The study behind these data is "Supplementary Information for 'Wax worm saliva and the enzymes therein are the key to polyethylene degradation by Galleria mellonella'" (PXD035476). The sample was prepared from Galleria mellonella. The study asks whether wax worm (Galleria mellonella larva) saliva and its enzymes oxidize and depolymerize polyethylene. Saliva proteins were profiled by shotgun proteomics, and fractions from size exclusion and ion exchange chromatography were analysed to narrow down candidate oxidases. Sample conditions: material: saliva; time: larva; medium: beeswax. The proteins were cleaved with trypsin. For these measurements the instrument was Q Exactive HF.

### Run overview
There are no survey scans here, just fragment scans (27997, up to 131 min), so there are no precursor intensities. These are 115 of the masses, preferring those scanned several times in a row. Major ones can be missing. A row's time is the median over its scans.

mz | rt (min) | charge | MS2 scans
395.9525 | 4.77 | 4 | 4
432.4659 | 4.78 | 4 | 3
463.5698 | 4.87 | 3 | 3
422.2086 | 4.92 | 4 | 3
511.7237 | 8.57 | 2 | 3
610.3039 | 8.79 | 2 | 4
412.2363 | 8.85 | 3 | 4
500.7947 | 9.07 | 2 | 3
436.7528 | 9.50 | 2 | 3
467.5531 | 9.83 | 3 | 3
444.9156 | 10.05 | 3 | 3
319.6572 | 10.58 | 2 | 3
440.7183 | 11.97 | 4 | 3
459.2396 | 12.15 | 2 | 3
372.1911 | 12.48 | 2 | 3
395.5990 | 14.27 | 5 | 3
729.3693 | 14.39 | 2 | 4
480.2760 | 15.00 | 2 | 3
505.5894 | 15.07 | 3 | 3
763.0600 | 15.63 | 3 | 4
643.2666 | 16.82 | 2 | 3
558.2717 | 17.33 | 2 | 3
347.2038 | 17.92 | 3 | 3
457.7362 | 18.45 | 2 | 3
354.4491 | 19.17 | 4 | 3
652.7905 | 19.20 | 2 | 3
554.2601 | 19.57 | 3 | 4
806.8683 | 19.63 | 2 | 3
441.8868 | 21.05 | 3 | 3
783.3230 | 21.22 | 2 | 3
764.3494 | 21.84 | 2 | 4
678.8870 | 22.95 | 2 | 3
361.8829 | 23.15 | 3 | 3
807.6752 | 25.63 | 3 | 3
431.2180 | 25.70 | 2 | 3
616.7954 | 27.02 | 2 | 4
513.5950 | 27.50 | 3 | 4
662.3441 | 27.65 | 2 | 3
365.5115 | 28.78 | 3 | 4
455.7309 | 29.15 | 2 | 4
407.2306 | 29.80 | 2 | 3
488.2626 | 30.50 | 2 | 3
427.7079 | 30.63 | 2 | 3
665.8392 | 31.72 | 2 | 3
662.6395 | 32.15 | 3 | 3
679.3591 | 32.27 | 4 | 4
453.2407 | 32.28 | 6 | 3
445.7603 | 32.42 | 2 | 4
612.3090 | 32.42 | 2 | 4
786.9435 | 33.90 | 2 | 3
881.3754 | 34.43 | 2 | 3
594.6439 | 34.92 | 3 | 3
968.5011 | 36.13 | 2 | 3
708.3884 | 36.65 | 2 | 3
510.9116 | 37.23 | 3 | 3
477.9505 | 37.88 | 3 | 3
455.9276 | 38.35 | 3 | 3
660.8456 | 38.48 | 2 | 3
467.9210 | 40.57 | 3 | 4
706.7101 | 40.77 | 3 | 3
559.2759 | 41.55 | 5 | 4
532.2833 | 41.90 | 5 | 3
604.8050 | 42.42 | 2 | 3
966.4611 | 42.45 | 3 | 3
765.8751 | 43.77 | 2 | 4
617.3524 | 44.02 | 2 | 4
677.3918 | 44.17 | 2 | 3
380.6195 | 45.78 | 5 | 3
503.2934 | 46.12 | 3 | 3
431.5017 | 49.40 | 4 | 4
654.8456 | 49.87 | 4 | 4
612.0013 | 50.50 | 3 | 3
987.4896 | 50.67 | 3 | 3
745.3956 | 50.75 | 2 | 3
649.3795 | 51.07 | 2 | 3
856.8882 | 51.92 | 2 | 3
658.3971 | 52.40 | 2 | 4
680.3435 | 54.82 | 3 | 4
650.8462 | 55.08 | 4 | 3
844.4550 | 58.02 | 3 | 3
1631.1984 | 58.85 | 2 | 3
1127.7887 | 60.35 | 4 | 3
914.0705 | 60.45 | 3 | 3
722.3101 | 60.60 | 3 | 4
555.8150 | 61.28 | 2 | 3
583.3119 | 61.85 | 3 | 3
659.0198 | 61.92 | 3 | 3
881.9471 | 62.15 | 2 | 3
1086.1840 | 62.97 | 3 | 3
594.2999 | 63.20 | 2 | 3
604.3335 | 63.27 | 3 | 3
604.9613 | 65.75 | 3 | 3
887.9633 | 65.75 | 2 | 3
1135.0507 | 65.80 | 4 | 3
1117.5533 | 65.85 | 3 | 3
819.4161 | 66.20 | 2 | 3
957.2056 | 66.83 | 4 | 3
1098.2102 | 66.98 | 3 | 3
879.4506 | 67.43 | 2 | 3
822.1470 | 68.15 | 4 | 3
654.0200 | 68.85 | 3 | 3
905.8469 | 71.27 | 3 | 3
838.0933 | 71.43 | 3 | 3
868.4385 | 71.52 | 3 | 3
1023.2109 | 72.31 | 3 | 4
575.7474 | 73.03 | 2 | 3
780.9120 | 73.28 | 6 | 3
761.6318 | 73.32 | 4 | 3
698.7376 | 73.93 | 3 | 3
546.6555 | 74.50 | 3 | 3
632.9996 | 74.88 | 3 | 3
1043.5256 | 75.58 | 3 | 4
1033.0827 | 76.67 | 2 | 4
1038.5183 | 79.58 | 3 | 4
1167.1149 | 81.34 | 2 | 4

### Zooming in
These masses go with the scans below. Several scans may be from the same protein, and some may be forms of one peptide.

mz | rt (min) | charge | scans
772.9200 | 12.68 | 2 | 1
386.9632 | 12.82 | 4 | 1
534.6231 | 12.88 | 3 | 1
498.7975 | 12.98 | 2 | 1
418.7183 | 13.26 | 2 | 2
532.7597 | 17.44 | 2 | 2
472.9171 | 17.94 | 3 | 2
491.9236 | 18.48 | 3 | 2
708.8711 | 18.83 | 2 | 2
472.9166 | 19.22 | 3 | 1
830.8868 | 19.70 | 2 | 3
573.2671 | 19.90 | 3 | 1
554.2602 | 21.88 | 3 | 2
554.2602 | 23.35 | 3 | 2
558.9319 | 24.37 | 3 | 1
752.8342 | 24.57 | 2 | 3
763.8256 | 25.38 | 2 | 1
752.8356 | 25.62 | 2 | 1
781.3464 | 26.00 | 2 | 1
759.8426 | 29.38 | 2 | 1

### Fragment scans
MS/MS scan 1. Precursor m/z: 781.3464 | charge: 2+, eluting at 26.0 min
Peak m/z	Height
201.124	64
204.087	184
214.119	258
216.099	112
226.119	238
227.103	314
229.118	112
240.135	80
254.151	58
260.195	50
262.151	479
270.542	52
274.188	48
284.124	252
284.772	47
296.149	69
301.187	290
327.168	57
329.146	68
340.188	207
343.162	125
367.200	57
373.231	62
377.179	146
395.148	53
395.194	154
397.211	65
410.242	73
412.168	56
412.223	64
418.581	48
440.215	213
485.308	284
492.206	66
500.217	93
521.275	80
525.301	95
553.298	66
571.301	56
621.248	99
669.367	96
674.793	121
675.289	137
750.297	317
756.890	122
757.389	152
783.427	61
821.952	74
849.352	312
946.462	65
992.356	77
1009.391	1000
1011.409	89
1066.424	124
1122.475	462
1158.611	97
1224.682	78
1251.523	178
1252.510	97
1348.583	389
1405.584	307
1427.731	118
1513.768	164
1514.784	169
First choice: (cam)-VGPEIC(cam)VEEDDSR (0.90)
Annotated peaks: internal VE-CO = 201.124; b2 = 214.119; internal PE = 227.103; internal VE = 229.118; y2 = 262.151; internal GPE = 284.124; internal PEI = 340.188; y3 = 377.179; internal GPEI = 397.211; a4 = 412.223; b4 = 440.215; y4 = 492.206; internal PEIC(cam) = 500.217; a5 = 525.301; b5 = 553.298; y5 = 621.248; y11++ = 674.793; y11++ isotope = 675.289; y6 = 750.297; y7 = 849.352; y8-NH3 = 992.356; y8 = 1009.391; y9 = 1122.475; y10 = 1251.523; y11 = 1348.583; y12 = 1405.584

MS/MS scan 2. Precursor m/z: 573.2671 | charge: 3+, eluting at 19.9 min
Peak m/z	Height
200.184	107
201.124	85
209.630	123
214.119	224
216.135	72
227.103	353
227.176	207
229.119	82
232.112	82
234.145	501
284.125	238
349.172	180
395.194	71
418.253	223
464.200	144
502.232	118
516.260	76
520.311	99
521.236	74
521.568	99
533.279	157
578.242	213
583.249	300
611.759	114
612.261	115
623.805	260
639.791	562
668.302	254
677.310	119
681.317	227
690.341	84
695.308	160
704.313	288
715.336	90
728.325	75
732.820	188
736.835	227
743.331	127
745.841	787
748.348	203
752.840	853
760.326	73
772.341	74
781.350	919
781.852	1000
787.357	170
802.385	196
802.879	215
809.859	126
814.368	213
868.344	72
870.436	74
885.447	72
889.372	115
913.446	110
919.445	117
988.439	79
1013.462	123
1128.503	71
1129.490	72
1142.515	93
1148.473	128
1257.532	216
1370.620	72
Against scan 1, the neutral mass is about 156.10 Da heavier. Recurring here: scan 1's b2. Shifted by that mass, divided by the ion's charge: scan 1's y2 to 418.253 (y3 here), y3 to 533.279 (y4 here), y11++ to 752.840 (y12++ here).
First choice: (cam)-VGPEIC(cam)VEEDDSRR (0.70)
Annotated peaks: y3++ = 209.630; b2 = 214.119; internal GPE = 284.125; y3 = 418.253; y12+++ = 502.232; y13+++ = 521.236; y13+++ isotope = 521.568; y4 = 533.279; y9++ = 583.249; y10++ = 639.791; y11++ = 704.313; internal PEIC(cam)VE = 728.325; y12++ = 752.840; y6-NH3 = 760.326; b13++ = 772.341; y13++ = 781.350; y13++ isotope = 781.852; y7-NH3 = 889.372; y8-NH3 = 988.439; y9-NH3 = 1148.473

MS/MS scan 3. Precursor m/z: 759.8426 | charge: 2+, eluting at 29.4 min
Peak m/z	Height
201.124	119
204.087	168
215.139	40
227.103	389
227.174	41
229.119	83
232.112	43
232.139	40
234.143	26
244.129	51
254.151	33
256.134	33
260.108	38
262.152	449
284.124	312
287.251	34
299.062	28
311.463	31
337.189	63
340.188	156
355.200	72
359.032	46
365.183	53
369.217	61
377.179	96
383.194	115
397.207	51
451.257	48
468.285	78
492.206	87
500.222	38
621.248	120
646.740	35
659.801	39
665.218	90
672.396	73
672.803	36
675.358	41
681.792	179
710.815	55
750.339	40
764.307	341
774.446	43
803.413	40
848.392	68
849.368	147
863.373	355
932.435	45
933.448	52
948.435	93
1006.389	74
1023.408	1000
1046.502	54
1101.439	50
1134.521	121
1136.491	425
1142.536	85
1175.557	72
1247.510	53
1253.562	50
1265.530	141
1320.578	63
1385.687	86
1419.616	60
Relative to scan 1, this peptide measures about 43.01 Da lighter. The peaks in common include scan 1's y2, y3, y4 and y5.
First choice: VGPEIC(cam)VE(me)EDDSR (0.90)
Annotated peaks: internal PE = 227.103; internal C(cam)V-CO = 232.112; b3 = 254.151; internal C(cam)V = 260.108; y2 = 262.152; internal GPE = 284.124; internal PEI = 340.188; a4 = 355.200; b4-H2O = 365.183; y3 = 377.179; b4 = 383.194; internal GPEI = 397.207; y4 = 492.206; internal PEIC(cam) = 500.222; y5 = 621.248; y11++ = 681.792; y6 = 764.307; y7 = 863.373; y8-NH3 = 1006.389; y8 = 1023.408; y9 = 1136.491; y10-H2O = 1247.510; y10 = 1265.530; y12 = 1419.616

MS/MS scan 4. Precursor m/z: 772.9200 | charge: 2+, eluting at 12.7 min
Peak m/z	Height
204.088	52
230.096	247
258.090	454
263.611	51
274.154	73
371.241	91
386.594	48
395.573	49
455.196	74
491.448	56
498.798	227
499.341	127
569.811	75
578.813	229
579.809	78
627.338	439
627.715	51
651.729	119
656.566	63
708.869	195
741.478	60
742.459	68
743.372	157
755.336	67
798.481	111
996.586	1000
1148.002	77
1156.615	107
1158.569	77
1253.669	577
First choice: KYPC(cam)PTGIEKPVR (0.99)
Annotated peaks: internal PC(cam)-CO = 230.096; internal PC(cam) = 258.090; b2-H2O = 274.154; y3 = 371.241; y9++ = 498.798; y4 = 499.341; y10-H2O++ = 569.811; y10++ = 578.813; y11++ = 627.338; y12++ = 708.869; y7 = 798.481; y9 = 996.586; y10 = 1156.615; y11 = 1253.669

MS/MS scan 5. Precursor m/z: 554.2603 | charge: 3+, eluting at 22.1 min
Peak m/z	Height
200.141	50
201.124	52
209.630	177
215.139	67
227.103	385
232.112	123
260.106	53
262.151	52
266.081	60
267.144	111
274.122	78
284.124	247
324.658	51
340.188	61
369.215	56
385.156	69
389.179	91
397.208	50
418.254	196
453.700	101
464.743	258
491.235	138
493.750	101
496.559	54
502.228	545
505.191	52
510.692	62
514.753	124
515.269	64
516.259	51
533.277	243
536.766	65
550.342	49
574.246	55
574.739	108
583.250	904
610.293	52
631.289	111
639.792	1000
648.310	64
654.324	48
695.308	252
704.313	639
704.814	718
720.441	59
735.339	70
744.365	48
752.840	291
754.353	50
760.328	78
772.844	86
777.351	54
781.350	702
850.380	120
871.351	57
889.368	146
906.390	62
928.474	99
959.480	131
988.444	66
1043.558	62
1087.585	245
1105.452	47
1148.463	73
First choice: VGPEIC(cam)VEEDDSRR (0.99)
Annotated peaks: y3++ = 209.630; internal PE = 227.103; internal C(cam)V-CO = 232.112; internal C(cam)V = 260.106; y4++ = 267.144; internal IC(cam) = 274.122; internal GPE = 284.124; y5++ = 324.658; internal PEI = 340.188; y6++ = 389.179; internal GPEI = 397.208; y3 = 418.254; y7++ = 453.700; y12+++ = 502.228; y4-H2O = 515.269; y4-NH3 = 516.259; y4 = 533.277; y9-H2O++ = 574.246; y9-NH3++ = 574.739; y9++ = 583.250; y10++ = 639.792; y5 = 648.310; y11-H2O++ = 695.308; y11++ = 704.313; y11++ isotope = 704.814; y12++ = 752.840; y6-NH3 = 760.328; y13-NH3++ = 772.844; y6 = 777.351; y13++ = 781.350; y7-NH3 = 889.368; y7 = 906.390; y8-NH3 = 988.444; y9-NH3 = 1148.463

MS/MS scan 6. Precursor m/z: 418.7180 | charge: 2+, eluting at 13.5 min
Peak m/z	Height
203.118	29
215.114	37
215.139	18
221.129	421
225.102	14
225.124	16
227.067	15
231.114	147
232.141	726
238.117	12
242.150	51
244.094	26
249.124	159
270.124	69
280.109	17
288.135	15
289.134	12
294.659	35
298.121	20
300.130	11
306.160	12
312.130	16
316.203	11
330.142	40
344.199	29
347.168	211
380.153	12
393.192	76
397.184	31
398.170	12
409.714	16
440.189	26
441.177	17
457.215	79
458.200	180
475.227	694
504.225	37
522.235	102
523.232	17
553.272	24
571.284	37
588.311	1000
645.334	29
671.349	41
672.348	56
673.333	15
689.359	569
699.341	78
First choice: FTIQDGR (0.99)
Annotated peaks: y2-NH3 = 215.114; internal TI = 215.139; a2 = 221.129; b2-H2O = 231.114; y2 = 232.141; y4++ = 238.117; internal IQ = 242.150; internal QD = 244.094; b2 = 249.124; y5++ = 294.659; y3-NH3 = 330.142; b3-H2O = 344.199; y3 = 347.168; precursor-H2O++ = 409.714; y4-H2O = 457.215; y4-NH3 = 458.200; y4 = 475.227; y5-NH3 = 571.284; y5 = 588.311; y6-H2O = 671.349; y6 = 689.359

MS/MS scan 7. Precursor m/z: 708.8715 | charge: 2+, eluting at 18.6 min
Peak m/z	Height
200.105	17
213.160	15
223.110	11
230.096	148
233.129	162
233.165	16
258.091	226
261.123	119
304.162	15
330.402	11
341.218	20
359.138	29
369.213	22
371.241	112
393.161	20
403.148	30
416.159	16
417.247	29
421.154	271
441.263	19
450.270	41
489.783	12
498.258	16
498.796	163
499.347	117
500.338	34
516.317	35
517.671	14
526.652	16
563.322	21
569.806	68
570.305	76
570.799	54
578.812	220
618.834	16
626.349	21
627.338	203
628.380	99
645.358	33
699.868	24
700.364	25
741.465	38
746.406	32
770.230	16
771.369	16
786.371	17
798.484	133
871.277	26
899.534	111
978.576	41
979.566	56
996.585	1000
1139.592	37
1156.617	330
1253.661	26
Compared with scan 4, the neutral mass is about 128.10 Da lighter. The peaks in common include that scan's y3, y7, y9, y9++, y10, y10++, y11 and y11++.
First choice: YPC(cam)PTGIEKPVR (0.99)
Annotated peaks: internal PC(cam)-CO = 230.096; a2 = 233.129; internal PC(cam) = 258.091; b2 = 261.123; internal C(cam)PT = 359.138; internal PTGI = 369.213; y3 = 371.241; a3 = 393.161; b3-H2O = 403.148; internal C(cam)PTG = 416.159; b3 = 421.154; y8-H2O++ = 441.263; y8++ = 450.270; internal PTGIE = 498.258; y9++ = 498.796; y10-H2O++ = 569.806; y10-H2O++ isotope = 570.305; y10++ = 578.812; internal PTGIEK = 626.349; y11++ = 627.338; y5 = 628.380; precursor-H2O++ = 699.868; precursor-NH3++ = 700.364; y6 = 741.465; y7 = 798.484; y8 = 899.534; y9-H2O = 978.576; y9-NH3 = 979.566; y9 = 996.585; y10-NH3 = 1139.592; y10 = 1156.617; y11 = 1253.661

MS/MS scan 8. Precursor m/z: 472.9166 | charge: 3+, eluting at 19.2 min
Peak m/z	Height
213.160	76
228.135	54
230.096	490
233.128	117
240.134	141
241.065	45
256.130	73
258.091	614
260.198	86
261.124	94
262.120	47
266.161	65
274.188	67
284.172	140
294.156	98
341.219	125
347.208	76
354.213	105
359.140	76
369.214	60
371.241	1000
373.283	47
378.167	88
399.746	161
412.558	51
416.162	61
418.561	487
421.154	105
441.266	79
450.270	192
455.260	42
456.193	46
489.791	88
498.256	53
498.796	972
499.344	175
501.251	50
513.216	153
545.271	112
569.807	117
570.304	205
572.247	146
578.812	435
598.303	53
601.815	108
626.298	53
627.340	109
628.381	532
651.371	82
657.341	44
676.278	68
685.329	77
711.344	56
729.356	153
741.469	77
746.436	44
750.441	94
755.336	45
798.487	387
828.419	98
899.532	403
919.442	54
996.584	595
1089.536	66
The same neutral mass as scan 7, at another charge. Recurring here: scan 7's y6, y7, y8, y8++, y9, y9++, y10++ and y11++.
First choice: YPC(cam)PTGIEKPVR (0.99)
Annotated peaks: internal PC(cam)-CO = 230.096; a2 = 233.128; internal PTG = 256.130; internal PC(cam) = 258.091; b2 = 261.124; y2 = 274.188; y3-NH3 = 354.213; internal C(cam)PT = 359.140; internal PTGI = 369.214; y3 = 371.241; y7++ = 399.746; internal C(cam)PTG = 416.162; y11+++ = 418.561; b3 = 421.154; y8-H2O++ = 441.266; y8++ = 450.270; internal PC(cam)PT = 456.193; y9-H2O++ = 489.791; internal PTGIE = 498.256; y9++ = 498.796; internal PC(cam)PTG = 513.216; y10-H2O++ = 569.807; y10-NH3++ = 570.304; y10++ = 578.812; internal PC(cam)PTGI = 626.298; y11++ = 627.340; y5 = 628.381; b6 = 676.278; y6 = 741.469; y7 = 798.487; y8 = 899.532; y9 = 996.584
Further peaks fit a co-eluting peptide: GHVYDILK/2 at m/z 472.77, with y2 = 260.198; b3 = 294.156; y3 = 373.283; b5 = 572.247; y5 = 651.371; b6 = 685.329; y6 = 750.441

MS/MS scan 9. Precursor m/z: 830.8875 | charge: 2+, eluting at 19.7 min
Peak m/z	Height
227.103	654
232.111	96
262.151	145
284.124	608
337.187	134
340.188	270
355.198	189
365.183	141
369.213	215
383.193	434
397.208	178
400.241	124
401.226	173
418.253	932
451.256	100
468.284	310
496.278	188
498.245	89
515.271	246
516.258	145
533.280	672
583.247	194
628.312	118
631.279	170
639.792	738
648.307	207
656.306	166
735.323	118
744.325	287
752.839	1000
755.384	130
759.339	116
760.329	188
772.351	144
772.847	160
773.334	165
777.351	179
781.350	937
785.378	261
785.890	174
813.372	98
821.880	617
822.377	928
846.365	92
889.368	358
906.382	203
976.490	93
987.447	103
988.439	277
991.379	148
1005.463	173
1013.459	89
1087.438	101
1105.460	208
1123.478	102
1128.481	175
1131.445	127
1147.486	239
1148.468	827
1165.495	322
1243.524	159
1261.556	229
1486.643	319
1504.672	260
Same neutral mass as scan 5, in a different charge state, but 2 min earlier. Shared peaks include scan 5's y4, y5, y6, y7, y9++, y10++, y12++ and y13++.
First choice: VGPEIC(cam)VEEDDSRR (0.99)
Annotated peaks: internal PE = 227.103; internal GPE = 284.124; internal PEI = 340.188; a4 = 355.198; b4-H2O = 365.183; b4 = 383.193; internal GPEI = 397.208; y3-H2O = 400.241; y3-NH3 = 401.226; y3 = 418.253; a5 = 468.284; b5 = 496.278; y4-H2O = 515.271; y4-NH3 = 516.258; y4 = 533.280; y9++ = 583.247; a6 = 628.312; y5-NH3 = 631.279; y10++ = 639.792; y5 = 648.307; b6 = 656.306; b13-NH3++ = 735.323; y12-NH3++ = 744.325; y12++ = 752.839; b7 = 755.384; y6-H2O = 759.339; y6-NH3 = 760.329; y13-H2O++ = 772.351; y13-H2O++ isotope = 772.847; y6 = 777.351; y13++ = 781.350; precursor-H2O++ = 821.880; precursor-NH3++ = 822.377; y7-NH3 = 889.368; y7 = 906.382; y8-H2O = 987.447; y8-NH3 = 988.439; y8 = 1005.463; b9 = 1013.459; b10 = 1128.481; y9-H2O = 1147.486; y9-NH3 = 1148.468; y9 = 1165.495; b11 = 1243.524; y10-NH3 = 1261.556; b13 = 1486.643; y12 = 1504.672

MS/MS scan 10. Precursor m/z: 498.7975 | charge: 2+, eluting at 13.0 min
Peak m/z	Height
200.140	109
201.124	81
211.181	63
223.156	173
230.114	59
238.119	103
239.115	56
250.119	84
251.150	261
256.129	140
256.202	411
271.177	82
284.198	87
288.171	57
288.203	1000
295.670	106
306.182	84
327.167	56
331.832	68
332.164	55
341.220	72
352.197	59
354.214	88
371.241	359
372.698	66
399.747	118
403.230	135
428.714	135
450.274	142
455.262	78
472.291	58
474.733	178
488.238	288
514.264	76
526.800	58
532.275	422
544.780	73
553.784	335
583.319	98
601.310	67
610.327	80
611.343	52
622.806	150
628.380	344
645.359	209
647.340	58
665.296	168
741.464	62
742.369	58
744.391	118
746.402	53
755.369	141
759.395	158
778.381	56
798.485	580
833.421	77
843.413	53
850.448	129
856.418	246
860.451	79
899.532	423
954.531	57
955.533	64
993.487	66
Relative to scan 8, this peptide measures about 420.15 Da lighter. Shared peaks include that scan's y3, y5, y6, y7, y7++, y8 and y8++. Moved by the same mass: scan 8's b6 to 256.129 (b3 here).
First choice: PTGIEKPVR (0.99)
Annotated peaks: b3-H2O = 238.119; b3 = 256.129; y5-NH3++ = 306.182; y3-NH3 = 354.214; y3 = 371.241; y7++ = 399.747; b8-NH3++ = 403.230; y8++ = 450.274; y5 = 628.380; y6 = 741.464; y7 = 798.485; y8 = 899.532

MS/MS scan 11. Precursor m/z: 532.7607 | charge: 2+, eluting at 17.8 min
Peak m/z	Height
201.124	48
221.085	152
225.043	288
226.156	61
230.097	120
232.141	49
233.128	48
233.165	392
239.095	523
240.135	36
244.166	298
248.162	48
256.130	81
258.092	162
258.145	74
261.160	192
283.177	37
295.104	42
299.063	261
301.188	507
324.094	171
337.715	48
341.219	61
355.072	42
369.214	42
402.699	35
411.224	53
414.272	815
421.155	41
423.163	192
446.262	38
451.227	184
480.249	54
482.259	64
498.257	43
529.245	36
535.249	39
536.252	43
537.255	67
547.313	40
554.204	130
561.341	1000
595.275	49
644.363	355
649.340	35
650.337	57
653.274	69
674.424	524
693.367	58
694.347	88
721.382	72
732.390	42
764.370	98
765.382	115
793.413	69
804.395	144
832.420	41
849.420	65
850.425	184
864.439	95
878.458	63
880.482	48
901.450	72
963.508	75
Against scan 8, the neutral mass is about 352.22 Da lighter. The peaks in common include that scan's b3. Shifted by that mass, divided by the ion's charge: that scan's y7 to 446.262 (y4 here), y8 to 547.313 (y5 here), y9 to 644.363 (y6 here), y10++ to 402.699 (y7++ here), y11++ to 451.227 (y8++ here).
First choice: YPC(cam)PTGIEK (0.85)
Annotated peaks: a2 = 233.128; y2-H2O = 258.145; y7++ = 402.699; b3 = 421.155; y4 = 446.262; y8++ = 451.227; y5 = 547.313; y6 = 644.363; y7 = 804.395; y8 = 901.450

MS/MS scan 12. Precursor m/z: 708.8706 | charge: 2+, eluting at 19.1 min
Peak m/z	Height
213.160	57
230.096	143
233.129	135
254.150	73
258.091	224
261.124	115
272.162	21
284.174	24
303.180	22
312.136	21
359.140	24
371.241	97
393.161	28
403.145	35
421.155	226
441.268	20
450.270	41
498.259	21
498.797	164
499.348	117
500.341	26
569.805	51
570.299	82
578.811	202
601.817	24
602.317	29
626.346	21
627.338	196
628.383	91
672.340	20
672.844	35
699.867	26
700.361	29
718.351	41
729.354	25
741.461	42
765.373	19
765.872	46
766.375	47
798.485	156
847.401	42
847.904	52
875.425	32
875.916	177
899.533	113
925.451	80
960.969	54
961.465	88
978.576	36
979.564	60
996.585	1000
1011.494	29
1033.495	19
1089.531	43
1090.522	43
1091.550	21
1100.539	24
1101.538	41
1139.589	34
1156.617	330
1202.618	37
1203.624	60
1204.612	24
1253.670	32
Same neutral mass as scan 8, in a different charge state and at about the same time. Shared peaks include that scan's y6, y7, y8, y8++, y9, y9++, y10++ and y11++.
First choice: YPC(cam)PTGIEKPVR (0.99)
Annotated peaks: internal PC(cam)-CO = 230.096; a2 = 233.129; internal TGI-H2O = 254.150; internal PC(cam) = 258.091; b2 = 261.124; internal TGI = 272.162; internal C(cam)PT = 359.140; y3 = 371.241; a3 = 393.161; b3-H2O = 403.145; b3 = 421.155; y8-H2O++ = 441.268; y8++ = 450.270; internal PTGIE = 498.259; y9++ = 498.797; y10-H2O++ = 569.805; y10-NH3++ = 570.299; y10++ = 578.811; y11++ = 627.338; y5 = 628.383; precursor-H2O++ = 699.867; precursor-NH3++ = 700.361; y6 = 741.461; y7 = 798.485; y8 = 899.533; y9-H2O = 978.576; y9-NH3 = 979.564; y9 = 996.585; y10-NH3 = 1139.589; y10 = 1156.617; y11 = 1253.670

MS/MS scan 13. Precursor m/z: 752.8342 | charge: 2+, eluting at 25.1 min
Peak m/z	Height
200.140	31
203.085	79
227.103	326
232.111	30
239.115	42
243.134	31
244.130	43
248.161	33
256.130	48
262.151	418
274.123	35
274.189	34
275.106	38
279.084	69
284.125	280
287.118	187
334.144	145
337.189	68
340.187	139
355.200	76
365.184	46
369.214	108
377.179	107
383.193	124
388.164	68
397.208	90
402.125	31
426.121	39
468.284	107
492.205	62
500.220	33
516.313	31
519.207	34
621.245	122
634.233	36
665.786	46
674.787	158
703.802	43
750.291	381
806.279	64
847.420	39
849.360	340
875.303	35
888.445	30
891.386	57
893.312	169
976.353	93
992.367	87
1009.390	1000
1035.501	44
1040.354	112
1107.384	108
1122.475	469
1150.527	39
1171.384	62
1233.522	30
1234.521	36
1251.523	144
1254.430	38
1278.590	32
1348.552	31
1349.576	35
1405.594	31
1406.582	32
Compared with scan 1, this peptide measures about 57.02 Da lighter. Recurring here: that scan's y5, y6, y7, y8, y9, y10, y11++ and y12. Shifted by that mass: scan 1's b4 to 383.193.
First choice: VGPEIC(cam)VEEDDSR (0.99)
Annotated peaks: internal PE = 227.103; internal EI = 243.134; y2 = 262.151; internal IC(cam) = 274.123; internal GPE = 284.125; internal PEI = 340.187; a4 = 355.200; b4-H2O = 365.184; y3 = 377.179; b4 = 383.193; internal GPEI = 397.208; y4 = 492.205; internal PEIC(cam) = 500.220; y5 = 621.245; y11-H2O++ = 665.786; y11++ = 674.787; y6 = 750.291; y7 = 849.360; y8-NH3 = 992.367; y8 = 1009.390; y9 = 1122.475; y10 = 1251.523; y12 = 1405.594

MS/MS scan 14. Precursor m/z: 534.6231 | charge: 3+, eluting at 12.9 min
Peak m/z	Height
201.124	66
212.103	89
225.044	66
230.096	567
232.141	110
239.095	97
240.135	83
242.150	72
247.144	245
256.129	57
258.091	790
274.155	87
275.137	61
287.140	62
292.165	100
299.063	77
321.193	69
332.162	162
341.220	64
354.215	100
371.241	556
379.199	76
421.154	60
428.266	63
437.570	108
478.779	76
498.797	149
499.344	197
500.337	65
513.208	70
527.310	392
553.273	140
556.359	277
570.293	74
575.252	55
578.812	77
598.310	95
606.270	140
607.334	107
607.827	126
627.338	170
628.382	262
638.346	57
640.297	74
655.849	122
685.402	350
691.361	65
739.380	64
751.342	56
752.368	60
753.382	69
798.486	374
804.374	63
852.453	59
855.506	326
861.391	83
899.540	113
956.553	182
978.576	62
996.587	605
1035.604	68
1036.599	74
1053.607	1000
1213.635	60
First choice: no reliable match

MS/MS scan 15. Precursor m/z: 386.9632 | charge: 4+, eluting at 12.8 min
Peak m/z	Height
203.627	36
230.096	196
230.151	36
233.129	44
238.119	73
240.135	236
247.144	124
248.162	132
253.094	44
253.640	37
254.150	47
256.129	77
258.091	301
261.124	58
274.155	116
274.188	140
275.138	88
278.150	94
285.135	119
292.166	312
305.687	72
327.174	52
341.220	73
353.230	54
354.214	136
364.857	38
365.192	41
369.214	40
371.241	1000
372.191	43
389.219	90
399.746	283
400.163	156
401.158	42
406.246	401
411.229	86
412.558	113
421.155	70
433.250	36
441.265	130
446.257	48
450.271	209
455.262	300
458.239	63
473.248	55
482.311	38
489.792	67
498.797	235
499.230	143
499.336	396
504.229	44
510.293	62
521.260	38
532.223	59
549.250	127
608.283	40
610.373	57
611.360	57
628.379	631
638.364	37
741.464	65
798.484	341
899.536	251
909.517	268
The same neutral mass as scan 4, at another charge and at about the same time. Recurring here: scan 4's y3, y4, y7 and y9++.
First choice: KYPC(cam)PTGIEKPVR (0.99)
Annotated peaks: internal PC(cam)-CO = 230.096; internal YP-CO = 233.129; internal PTG-H2O = 238.119; internal PTG = 256.129; internal PC(cam) = 258.091; internal YP = 261.124; b2-H2O = 274.155; y2 = 274.188; b2-NH3 = 275.138; b2 = 292.166; y5-H2O++ = 305.687; y3-H2O = 353.230; y3-NH3 = 354.214; internal PTGI = 369.214; y3 = 371.241; b3-NH3 = 372.191; b3 = 389.219; y7++ = 399.746; internal YPC(cam) = 421.155; y8-H2O++ = 441.265; y8++ = 450.271; y4-NH3 = 482.311; y9-H2O++ = 489.792; y9++ = 498.797; y4 = 499.336; b4-NH3 = 532.223; b4 = 549.250; y5-H2O = 610.373; y5 = 628.379; y6 = 741.464; y7 = 798.484; y8 = 899.536

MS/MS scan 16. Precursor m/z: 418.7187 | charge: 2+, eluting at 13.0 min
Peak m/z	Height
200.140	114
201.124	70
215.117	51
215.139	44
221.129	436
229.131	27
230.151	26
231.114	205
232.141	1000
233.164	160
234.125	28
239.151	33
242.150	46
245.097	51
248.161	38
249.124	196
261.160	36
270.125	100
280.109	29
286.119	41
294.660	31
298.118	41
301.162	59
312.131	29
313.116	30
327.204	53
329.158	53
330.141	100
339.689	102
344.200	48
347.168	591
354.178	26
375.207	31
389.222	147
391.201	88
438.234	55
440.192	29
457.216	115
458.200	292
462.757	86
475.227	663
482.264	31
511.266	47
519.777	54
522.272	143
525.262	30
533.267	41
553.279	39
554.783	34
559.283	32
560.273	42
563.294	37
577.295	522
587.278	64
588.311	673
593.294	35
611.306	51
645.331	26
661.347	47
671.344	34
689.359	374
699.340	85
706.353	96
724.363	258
Same precursor as scan 6. Recurring here: that scan's b2, y2, y3, y4, y5, y5++ and y6.
First choice: FTIQDGR (0.99)
Annotated peaks: y2-NH3 = 215.117; internal TI = 215.139; a2 = 221.129; b2-H2O = 231.114; y2 = 232.141; internal IQ = 242.150; b2 = 249.124; y5++ = 294.660; y3-H2O = 329.158; y3-NH3 = 330.141; b3-H2O = 344.200; y3 = 347.168; y4-H2O = 457.216; y4-NH3 = 458.200; y4 = 475.227; y5 = 588.311; y6-H2O = 671.344; y6 = 689.359

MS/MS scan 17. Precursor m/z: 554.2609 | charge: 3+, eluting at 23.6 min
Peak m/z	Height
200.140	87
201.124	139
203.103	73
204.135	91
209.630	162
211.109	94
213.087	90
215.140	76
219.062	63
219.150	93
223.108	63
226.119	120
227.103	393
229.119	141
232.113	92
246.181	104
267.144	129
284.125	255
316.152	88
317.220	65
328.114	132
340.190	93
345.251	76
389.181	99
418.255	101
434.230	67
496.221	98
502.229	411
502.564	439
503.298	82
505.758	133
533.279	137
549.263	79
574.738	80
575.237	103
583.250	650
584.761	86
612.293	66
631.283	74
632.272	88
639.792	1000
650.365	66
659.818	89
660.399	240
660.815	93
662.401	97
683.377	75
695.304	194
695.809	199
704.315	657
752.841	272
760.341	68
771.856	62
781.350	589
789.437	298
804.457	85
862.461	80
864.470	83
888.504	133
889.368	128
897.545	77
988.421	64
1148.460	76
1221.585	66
Same neutral mass as scan 9, in a different charge state, but 4 min later. Recurring here: scan 9's y3, y4, y9++, y10++, y12++ and y13++.
First choice: VGPEIC(cam)VEEDDSRR (0.99)
Annotated peaks: internal VE-CO = 201.124; y3++ = 209.630; internal VE-H2O = 211.109; internal PE = 227.103; internal VE = 229.119; y4++ = 267.144; internal GPE = 284.125; internal PEI = 340.190; y6++ = 389.181; y3 = 418.255; y12+++ = 502.229; y12+++ isotope = 502.564; y4 = 533.279; y9-NH3++ = 574.738; y9-NH3++ isotope = 575.237; y9++ = 583.250; y5-NH3 = 631.283; y10++ = 639.792; y11-H2O++ = 695.304; y11-H2O++ isotope = 695.809; y11++ = 704.315; y12++ = 752.841; y13++ = 781.350; y7-NH3 = 889.368; y9-NH3 = 1148.460

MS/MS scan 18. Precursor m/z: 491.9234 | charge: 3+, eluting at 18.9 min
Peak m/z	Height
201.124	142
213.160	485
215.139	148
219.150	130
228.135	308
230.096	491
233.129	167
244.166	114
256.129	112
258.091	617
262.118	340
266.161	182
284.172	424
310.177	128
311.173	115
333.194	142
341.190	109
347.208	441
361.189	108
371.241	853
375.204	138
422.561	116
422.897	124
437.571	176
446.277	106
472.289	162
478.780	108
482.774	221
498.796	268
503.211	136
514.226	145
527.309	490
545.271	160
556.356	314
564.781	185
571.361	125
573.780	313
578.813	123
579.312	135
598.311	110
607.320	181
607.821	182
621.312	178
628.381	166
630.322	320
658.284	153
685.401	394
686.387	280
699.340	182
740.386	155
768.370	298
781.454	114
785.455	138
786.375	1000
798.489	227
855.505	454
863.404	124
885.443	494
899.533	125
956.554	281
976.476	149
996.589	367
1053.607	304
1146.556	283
Relative to scan 7, this peptide measures about 57.02 Da heavier. Shared peaks include that scan's y3. Shifted by that mass, divided by the ion's charge: scan 7's y5 to 685.401, y6 to 798.489, y7 to 855.505, y8 to 956.554, y8++ to 478.780.
First choice: YPC(cam)PTGIEK(cam)PVR (0.90)
Annotated peaks: a2 = 233.129; internal PTG = 256.129; y3 = 371.241; y11+++ = 437.571; y8++ = 478.780; y9++ = 527.309; y4 = 556.356; y10-H2O++ = 598.311; y10++ = 607.320; y10++ isotope = 607.821; y5 = 685.401; y6-NH3 = 781.454; y6 = 798.489; y7 = 855.505; y8 = 956.554; y9 = 1053.607

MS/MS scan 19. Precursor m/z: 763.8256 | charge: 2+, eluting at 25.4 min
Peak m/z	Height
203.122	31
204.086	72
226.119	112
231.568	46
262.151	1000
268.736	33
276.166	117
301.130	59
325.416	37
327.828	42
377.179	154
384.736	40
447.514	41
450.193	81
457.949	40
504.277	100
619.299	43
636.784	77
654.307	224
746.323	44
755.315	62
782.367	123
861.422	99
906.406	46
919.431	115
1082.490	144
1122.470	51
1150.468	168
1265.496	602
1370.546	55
First choice: VGPEIC(cam)VEEDDSR with a sodium ion in place of a proton (+21.982 Da); the site is not settled (0.40)
Annotated peaks: y2 = 262.151; y3 = 377.179; precursor-NH3++ = 755.315; b8 = 906.406; y9 = 1122.470; b10 = 1150.468; b11 = 1265.496; y11 = 1370.546

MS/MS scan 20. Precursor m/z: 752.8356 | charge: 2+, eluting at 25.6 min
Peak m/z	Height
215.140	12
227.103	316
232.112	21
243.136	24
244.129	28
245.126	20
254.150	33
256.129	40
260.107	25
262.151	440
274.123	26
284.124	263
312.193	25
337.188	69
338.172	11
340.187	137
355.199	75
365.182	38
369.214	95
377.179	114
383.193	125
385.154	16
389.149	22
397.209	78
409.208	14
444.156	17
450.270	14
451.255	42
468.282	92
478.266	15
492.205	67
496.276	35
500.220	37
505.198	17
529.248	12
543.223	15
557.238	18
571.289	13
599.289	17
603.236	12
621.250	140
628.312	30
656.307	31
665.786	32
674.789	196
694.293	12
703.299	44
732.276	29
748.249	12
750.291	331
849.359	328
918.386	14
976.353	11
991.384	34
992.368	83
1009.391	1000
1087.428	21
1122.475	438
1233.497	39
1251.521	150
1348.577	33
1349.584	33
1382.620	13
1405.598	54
The same precursor as scan 13. Recurring here: scan 13's y5, y6, y7, y8, y9, y10, y11++ and y12.
First choice: VGPEIC(cam)VEEDDSR (0.99)
Annotated peaks: internal EI-CO = 215.140; internal PE = 227.103; internal C(cam)V-CO = 232.112; internal EI = 243.136; y2-NH3 = 245.126; b3 = 254.150; internal C(cam)V = 260.107; y2 = 262.151; internal IC(cam) = 274.123; internal GPE = 284.124; internal PEI = 340.187; a4 = 355.199; b4-H2O = 365.182; y3 = 377.179; b4 = 383.193; internal C(cam)VE = 389.149; internal GPEI = 397.209; a5 = 468.282; b5-H2O = 478.266; y4 = 492.205; b5 = 496.276; internal PEIC(cam) = 500.220; y8++ = 505.198; internal PEIC(cam)V = 599.289; y5-H2O = 603.236; y5 = 621.250; a6 = 628.312; b6 = 656.307; y11-H2O++ = 665.786; y11++ = 674.789; y12-H2O++ = 694.293; y12++ = 703.299; y6-H2O = 732.276; y6 = 750.291; y7 = 849.359; y8-H2O = 991.384; y8-NH3 = 992.368; y8 = 1009.391; y9 = 1122.475; y10-H2O = 1233.497; y10 = 1251.521; y11 = 1348.577; y11 isotope = 1349.584; y12 = 1405.598

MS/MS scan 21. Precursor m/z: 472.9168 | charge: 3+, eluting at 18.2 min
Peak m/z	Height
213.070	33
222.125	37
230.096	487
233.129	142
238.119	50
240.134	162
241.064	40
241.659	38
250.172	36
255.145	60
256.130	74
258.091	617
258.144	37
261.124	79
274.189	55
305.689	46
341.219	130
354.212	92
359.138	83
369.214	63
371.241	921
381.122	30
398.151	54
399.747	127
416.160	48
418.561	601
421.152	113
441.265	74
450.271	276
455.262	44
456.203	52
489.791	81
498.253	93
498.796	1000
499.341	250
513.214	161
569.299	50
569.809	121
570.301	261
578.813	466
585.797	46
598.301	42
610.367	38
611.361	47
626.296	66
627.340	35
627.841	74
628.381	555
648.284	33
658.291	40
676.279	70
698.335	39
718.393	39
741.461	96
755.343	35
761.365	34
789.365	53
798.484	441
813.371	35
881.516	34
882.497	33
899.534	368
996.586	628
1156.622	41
The same neutral mass as scan 7, in a different charge state and at about the same time. Shared peaks include that scan's y7, y8, y8++, y9, y9++, y10, y10++ and y11++.
First choice: YPC(cam)PTGIEKPVR (0.99)
Annotated peaks: internal PC(cam)-CO = 230.096; a2 = 233.129; internal PTG-H2O = 238.119; internal EK-H2O = 240.134; y4-NH3++ = 241.659; y4++ = 250.172; internal PTG = 256.130; internal PC(cam) = 258.091; internal EK = 258.144; b2 = 261.124; y2 = 274.189; y5-H2O++ = 305.689; y3-NH3 = 354.212; internal C(cam)PT = 359.138; internal PTGI = 369.214; y3 = 371.241; y7++ = 399.747; internal C(cam)PTG = 416.160; y11+++ = 418.561; b3 = 421.152; y8-H2O++ = 441.265; y8++ = 450.271; y9-H2O++ = 489.791; y9++ = 498.796; y4 = 499.341; internal PC(cam)PTG = 513.214; y10-H2O++ = 569.809; y10-NH3++ = 570.301; y10++ = 578.813; y5-H2O = 610.367; internal PC(cam)PTGI = 626.296; y11++ = 627.340; y5 = 628.381; a6 = 648.284; b6 = 676.279; y6 = 741.461; a7 = 761.365; b7 = 789.365; y7 = 798.484; y8-H2O = 881.516; y8 = 899.534; y9 = 996.586; y10 = 1156.622

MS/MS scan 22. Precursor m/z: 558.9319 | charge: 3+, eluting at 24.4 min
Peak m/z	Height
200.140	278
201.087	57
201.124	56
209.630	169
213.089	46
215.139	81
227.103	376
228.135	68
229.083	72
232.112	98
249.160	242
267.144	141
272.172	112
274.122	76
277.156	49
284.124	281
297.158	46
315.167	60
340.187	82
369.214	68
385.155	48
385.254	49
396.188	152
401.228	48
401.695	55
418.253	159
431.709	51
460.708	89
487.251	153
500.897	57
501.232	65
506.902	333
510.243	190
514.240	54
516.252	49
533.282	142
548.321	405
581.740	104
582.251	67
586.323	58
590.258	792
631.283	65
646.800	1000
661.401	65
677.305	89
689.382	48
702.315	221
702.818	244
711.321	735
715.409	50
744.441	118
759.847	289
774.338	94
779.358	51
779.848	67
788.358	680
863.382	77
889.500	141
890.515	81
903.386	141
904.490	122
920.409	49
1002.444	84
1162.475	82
Against scan 17, this peptide measures about 14.01 Da heavier. Shared peaks include scan 17's y3, y3++, y4 and y4++. Moved by the same mass, divided by the ion's charge: that scan's y6++ to 396.188, y9++ to 590.258, y10++ to 646.800, y11++ to 711.321, y12++ to 759.847.
First choice: VGPEIC(cam)VEE(me)DDSRR (0.80) / VGPEIC(cam)VEED(me)DSRR (0.05)
Positional isomers that this scan does not fully resolve.
Annotated peaks, taking the likeliest candidate: y3++ = 209.630; internal PE = 227.103; y4++ = 267.144; internal IC(cam) = 274.122; internal GPE = 284.124; internal PEI = 340.187; y6++ = 396.188; y3-NH3 = 401.228; y3 = 418.253; y7++ = 460.708; y8-H2O++ = 501.232; y12+++ = 506.902; y8++ = 510.243; y4-NH3 = 516.252; y4 = 533.282; y9-NH3++ = 581.740; y9++ = 590.258; y5-NH3 = 631.283; y10++ = 646.800; y11-H2O++ = 702.315; y11-H2O++ isotope = 702.818; y11++ = 711.321; y12++ = 759.847; y6-NH3 = 774.338; y13-H2O++ = 779.358; y13-NH3++ = 779.848; y13++ = 788.358; y7-NH3 = 903.386; y7 = 920.409; y8-NH3 = 1002.444; y9-NH3 = 1162.475

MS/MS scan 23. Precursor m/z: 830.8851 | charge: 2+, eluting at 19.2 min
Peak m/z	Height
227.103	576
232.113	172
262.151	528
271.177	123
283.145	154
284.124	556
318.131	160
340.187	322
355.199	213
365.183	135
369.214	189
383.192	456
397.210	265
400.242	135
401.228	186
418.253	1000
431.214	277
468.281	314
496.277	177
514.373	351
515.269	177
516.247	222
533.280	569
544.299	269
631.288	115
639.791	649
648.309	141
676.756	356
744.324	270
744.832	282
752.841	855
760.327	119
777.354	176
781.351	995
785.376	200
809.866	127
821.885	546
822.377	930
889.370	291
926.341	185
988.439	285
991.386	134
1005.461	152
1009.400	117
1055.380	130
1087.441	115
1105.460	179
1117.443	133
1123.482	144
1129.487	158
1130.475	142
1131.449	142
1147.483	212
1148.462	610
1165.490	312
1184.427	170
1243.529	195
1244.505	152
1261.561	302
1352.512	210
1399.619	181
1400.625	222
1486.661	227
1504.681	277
The same neutral mass as scan 5, at another charge, but 3 min earlier. The peaks in common include scan 5's y3, y4, y5, y6, y10++, y12++ and y13++.
First choice: VGPEIC(cam)VEEDDSRR (0.99)
Annotated peaks: internal PE = 227.103; internal GPE = 284.124; internal PEI = 340.187; a4 = 355.199; b4-H2O = 365.183; b4 = 383.192; internal GPEI = 397.210; y3-H2O = 400.242; y3-NH3 = 401.228; y3 = 418.253; a5 = 468.281; b5 = 496.277; y4-H2O = 515.269; y4-NH3 = 516.247; y4 = 533.280; y5-NH3 = 631.288; y10++ = 639.791; y5 = 648.309; y12-NH3++ = 744.324; y12-NH3++ isotope = 744.832; y12++ = 752.841; y6-NH3 = 760.327; y6 = 777.354; y13++ = 781.351; precursor-H2O++ = 821.885; precursor-NH3++ = 822.377; y7-NH3 = 889.370; y8-NH3 = 988.439; y8 = 1005.461; y9-H2O = 1147.483; y9-NH3 = 1148.462; y9 = 1165.490; b11 = 1243.529; y10-NH3 = 1261.561; b13 = 1486.661; y12 = 1504.681

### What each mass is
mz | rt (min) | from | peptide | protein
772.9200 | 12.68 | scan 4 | KYPC(cam)PTGIEKPVR | Apolipophorin isoform X1 (A0A6J1X726)
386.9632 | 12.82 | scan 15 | KYPC(cam)PTGIEKPVR | Apolipophorin isoform X1 (A0A6J1X726)
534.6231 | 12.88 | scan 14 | unknown | -
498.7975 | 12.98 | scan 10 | PTGIEKPVR | Apolipophorin isoform X1 (A0A6J1X726)
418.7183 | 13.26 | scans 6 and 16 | FTIQDGR | Apolipophorin isoform X1 (A0A6J1X726)
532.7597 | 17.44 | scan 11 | YPC(cam)PTGIEK | Apolipophorin isoform X1 (A0A6J1X726)
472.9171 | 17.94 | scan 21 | YPC(cam)PTGIEKPVR | Apolipophorin isoform X1 (A0A6J1X726)
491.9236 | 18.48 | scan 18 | YPC(cam)PTGIEK(cam)PVR | Apolipophorin isoform X1 (A0A6J1X726)
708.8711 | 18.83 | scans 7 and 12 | YPC(cam)PTGIEKPVR | Apolipophorin isoform X1 (A0A6J1X726)
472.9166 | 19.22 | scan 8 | YPC(cam)PTGIEKPVR | Apolipophorin isoform X1 (A0A6J1X726)
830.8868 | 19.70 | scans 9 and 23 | VGPEIC(cam)VEEDDSRR | Apolipophorin isoform X1 (A0A6J1X726)
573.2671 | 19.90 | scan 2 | (cam)-VGPEIC(cam)VEEDDSRR (uncertain) | Apolipophorin isoform X1 (A0A6J1X726), if the peptide is right
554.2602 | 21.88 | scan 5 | VGPEIC(cam)VEEDDSRR | Apolipophorin isoform X1 (A0A6J1X726)
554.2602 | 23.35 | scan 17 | VGPEIC(cam)VEEDDSRR | Apolipophorin isoform X1 (A0A6J1X726)
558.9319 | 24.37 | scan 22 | VGPEIC(cam)VEE(me)DDSRR (site uncertain) | Apolipophorin isoform X1 (A0A6J1X726)
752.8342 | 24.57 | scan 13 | VGPEIC(cam)VEEDDSR | Apolipophorin isoform X1 (A0A6J1X726)
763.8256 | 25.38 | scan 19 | VGPEIC(cam)VEEDDSR + a sodium ion in place of a proton (+21.982 Da) (site open) (only a guess) | Apolipophorin isoform X1 (A0A6J1X726), if the peptide is right
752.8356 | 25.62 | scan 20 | VGPEIC(cam)VEEDDSR | Apolipophorin isoform X1 (A0A6J1X726)
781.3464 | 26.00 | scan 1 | (cam)-VGPEIC(cam)VEEDDSR | Apolipophorin isoform X1 (A0A6J1X726)
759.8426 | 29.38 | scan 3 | VGPEIC(cam)VE(me)EDDSR | Apolipophorin isoform X1 (A0A6J1X726)

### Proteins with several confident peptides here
- Scans 1, 3, 4, 5, 6, 7, 8, 9, 10, 11, 12, 13, 15, 16, 17, 18, 20, 21, 22 and 23: 7 peptides of Apolipophorin isoform X1 (LOC113521068, A0A6J1X726). These scans cover residues 102-135 of its 3305 residues. Scans 2 and 19 may belong here too.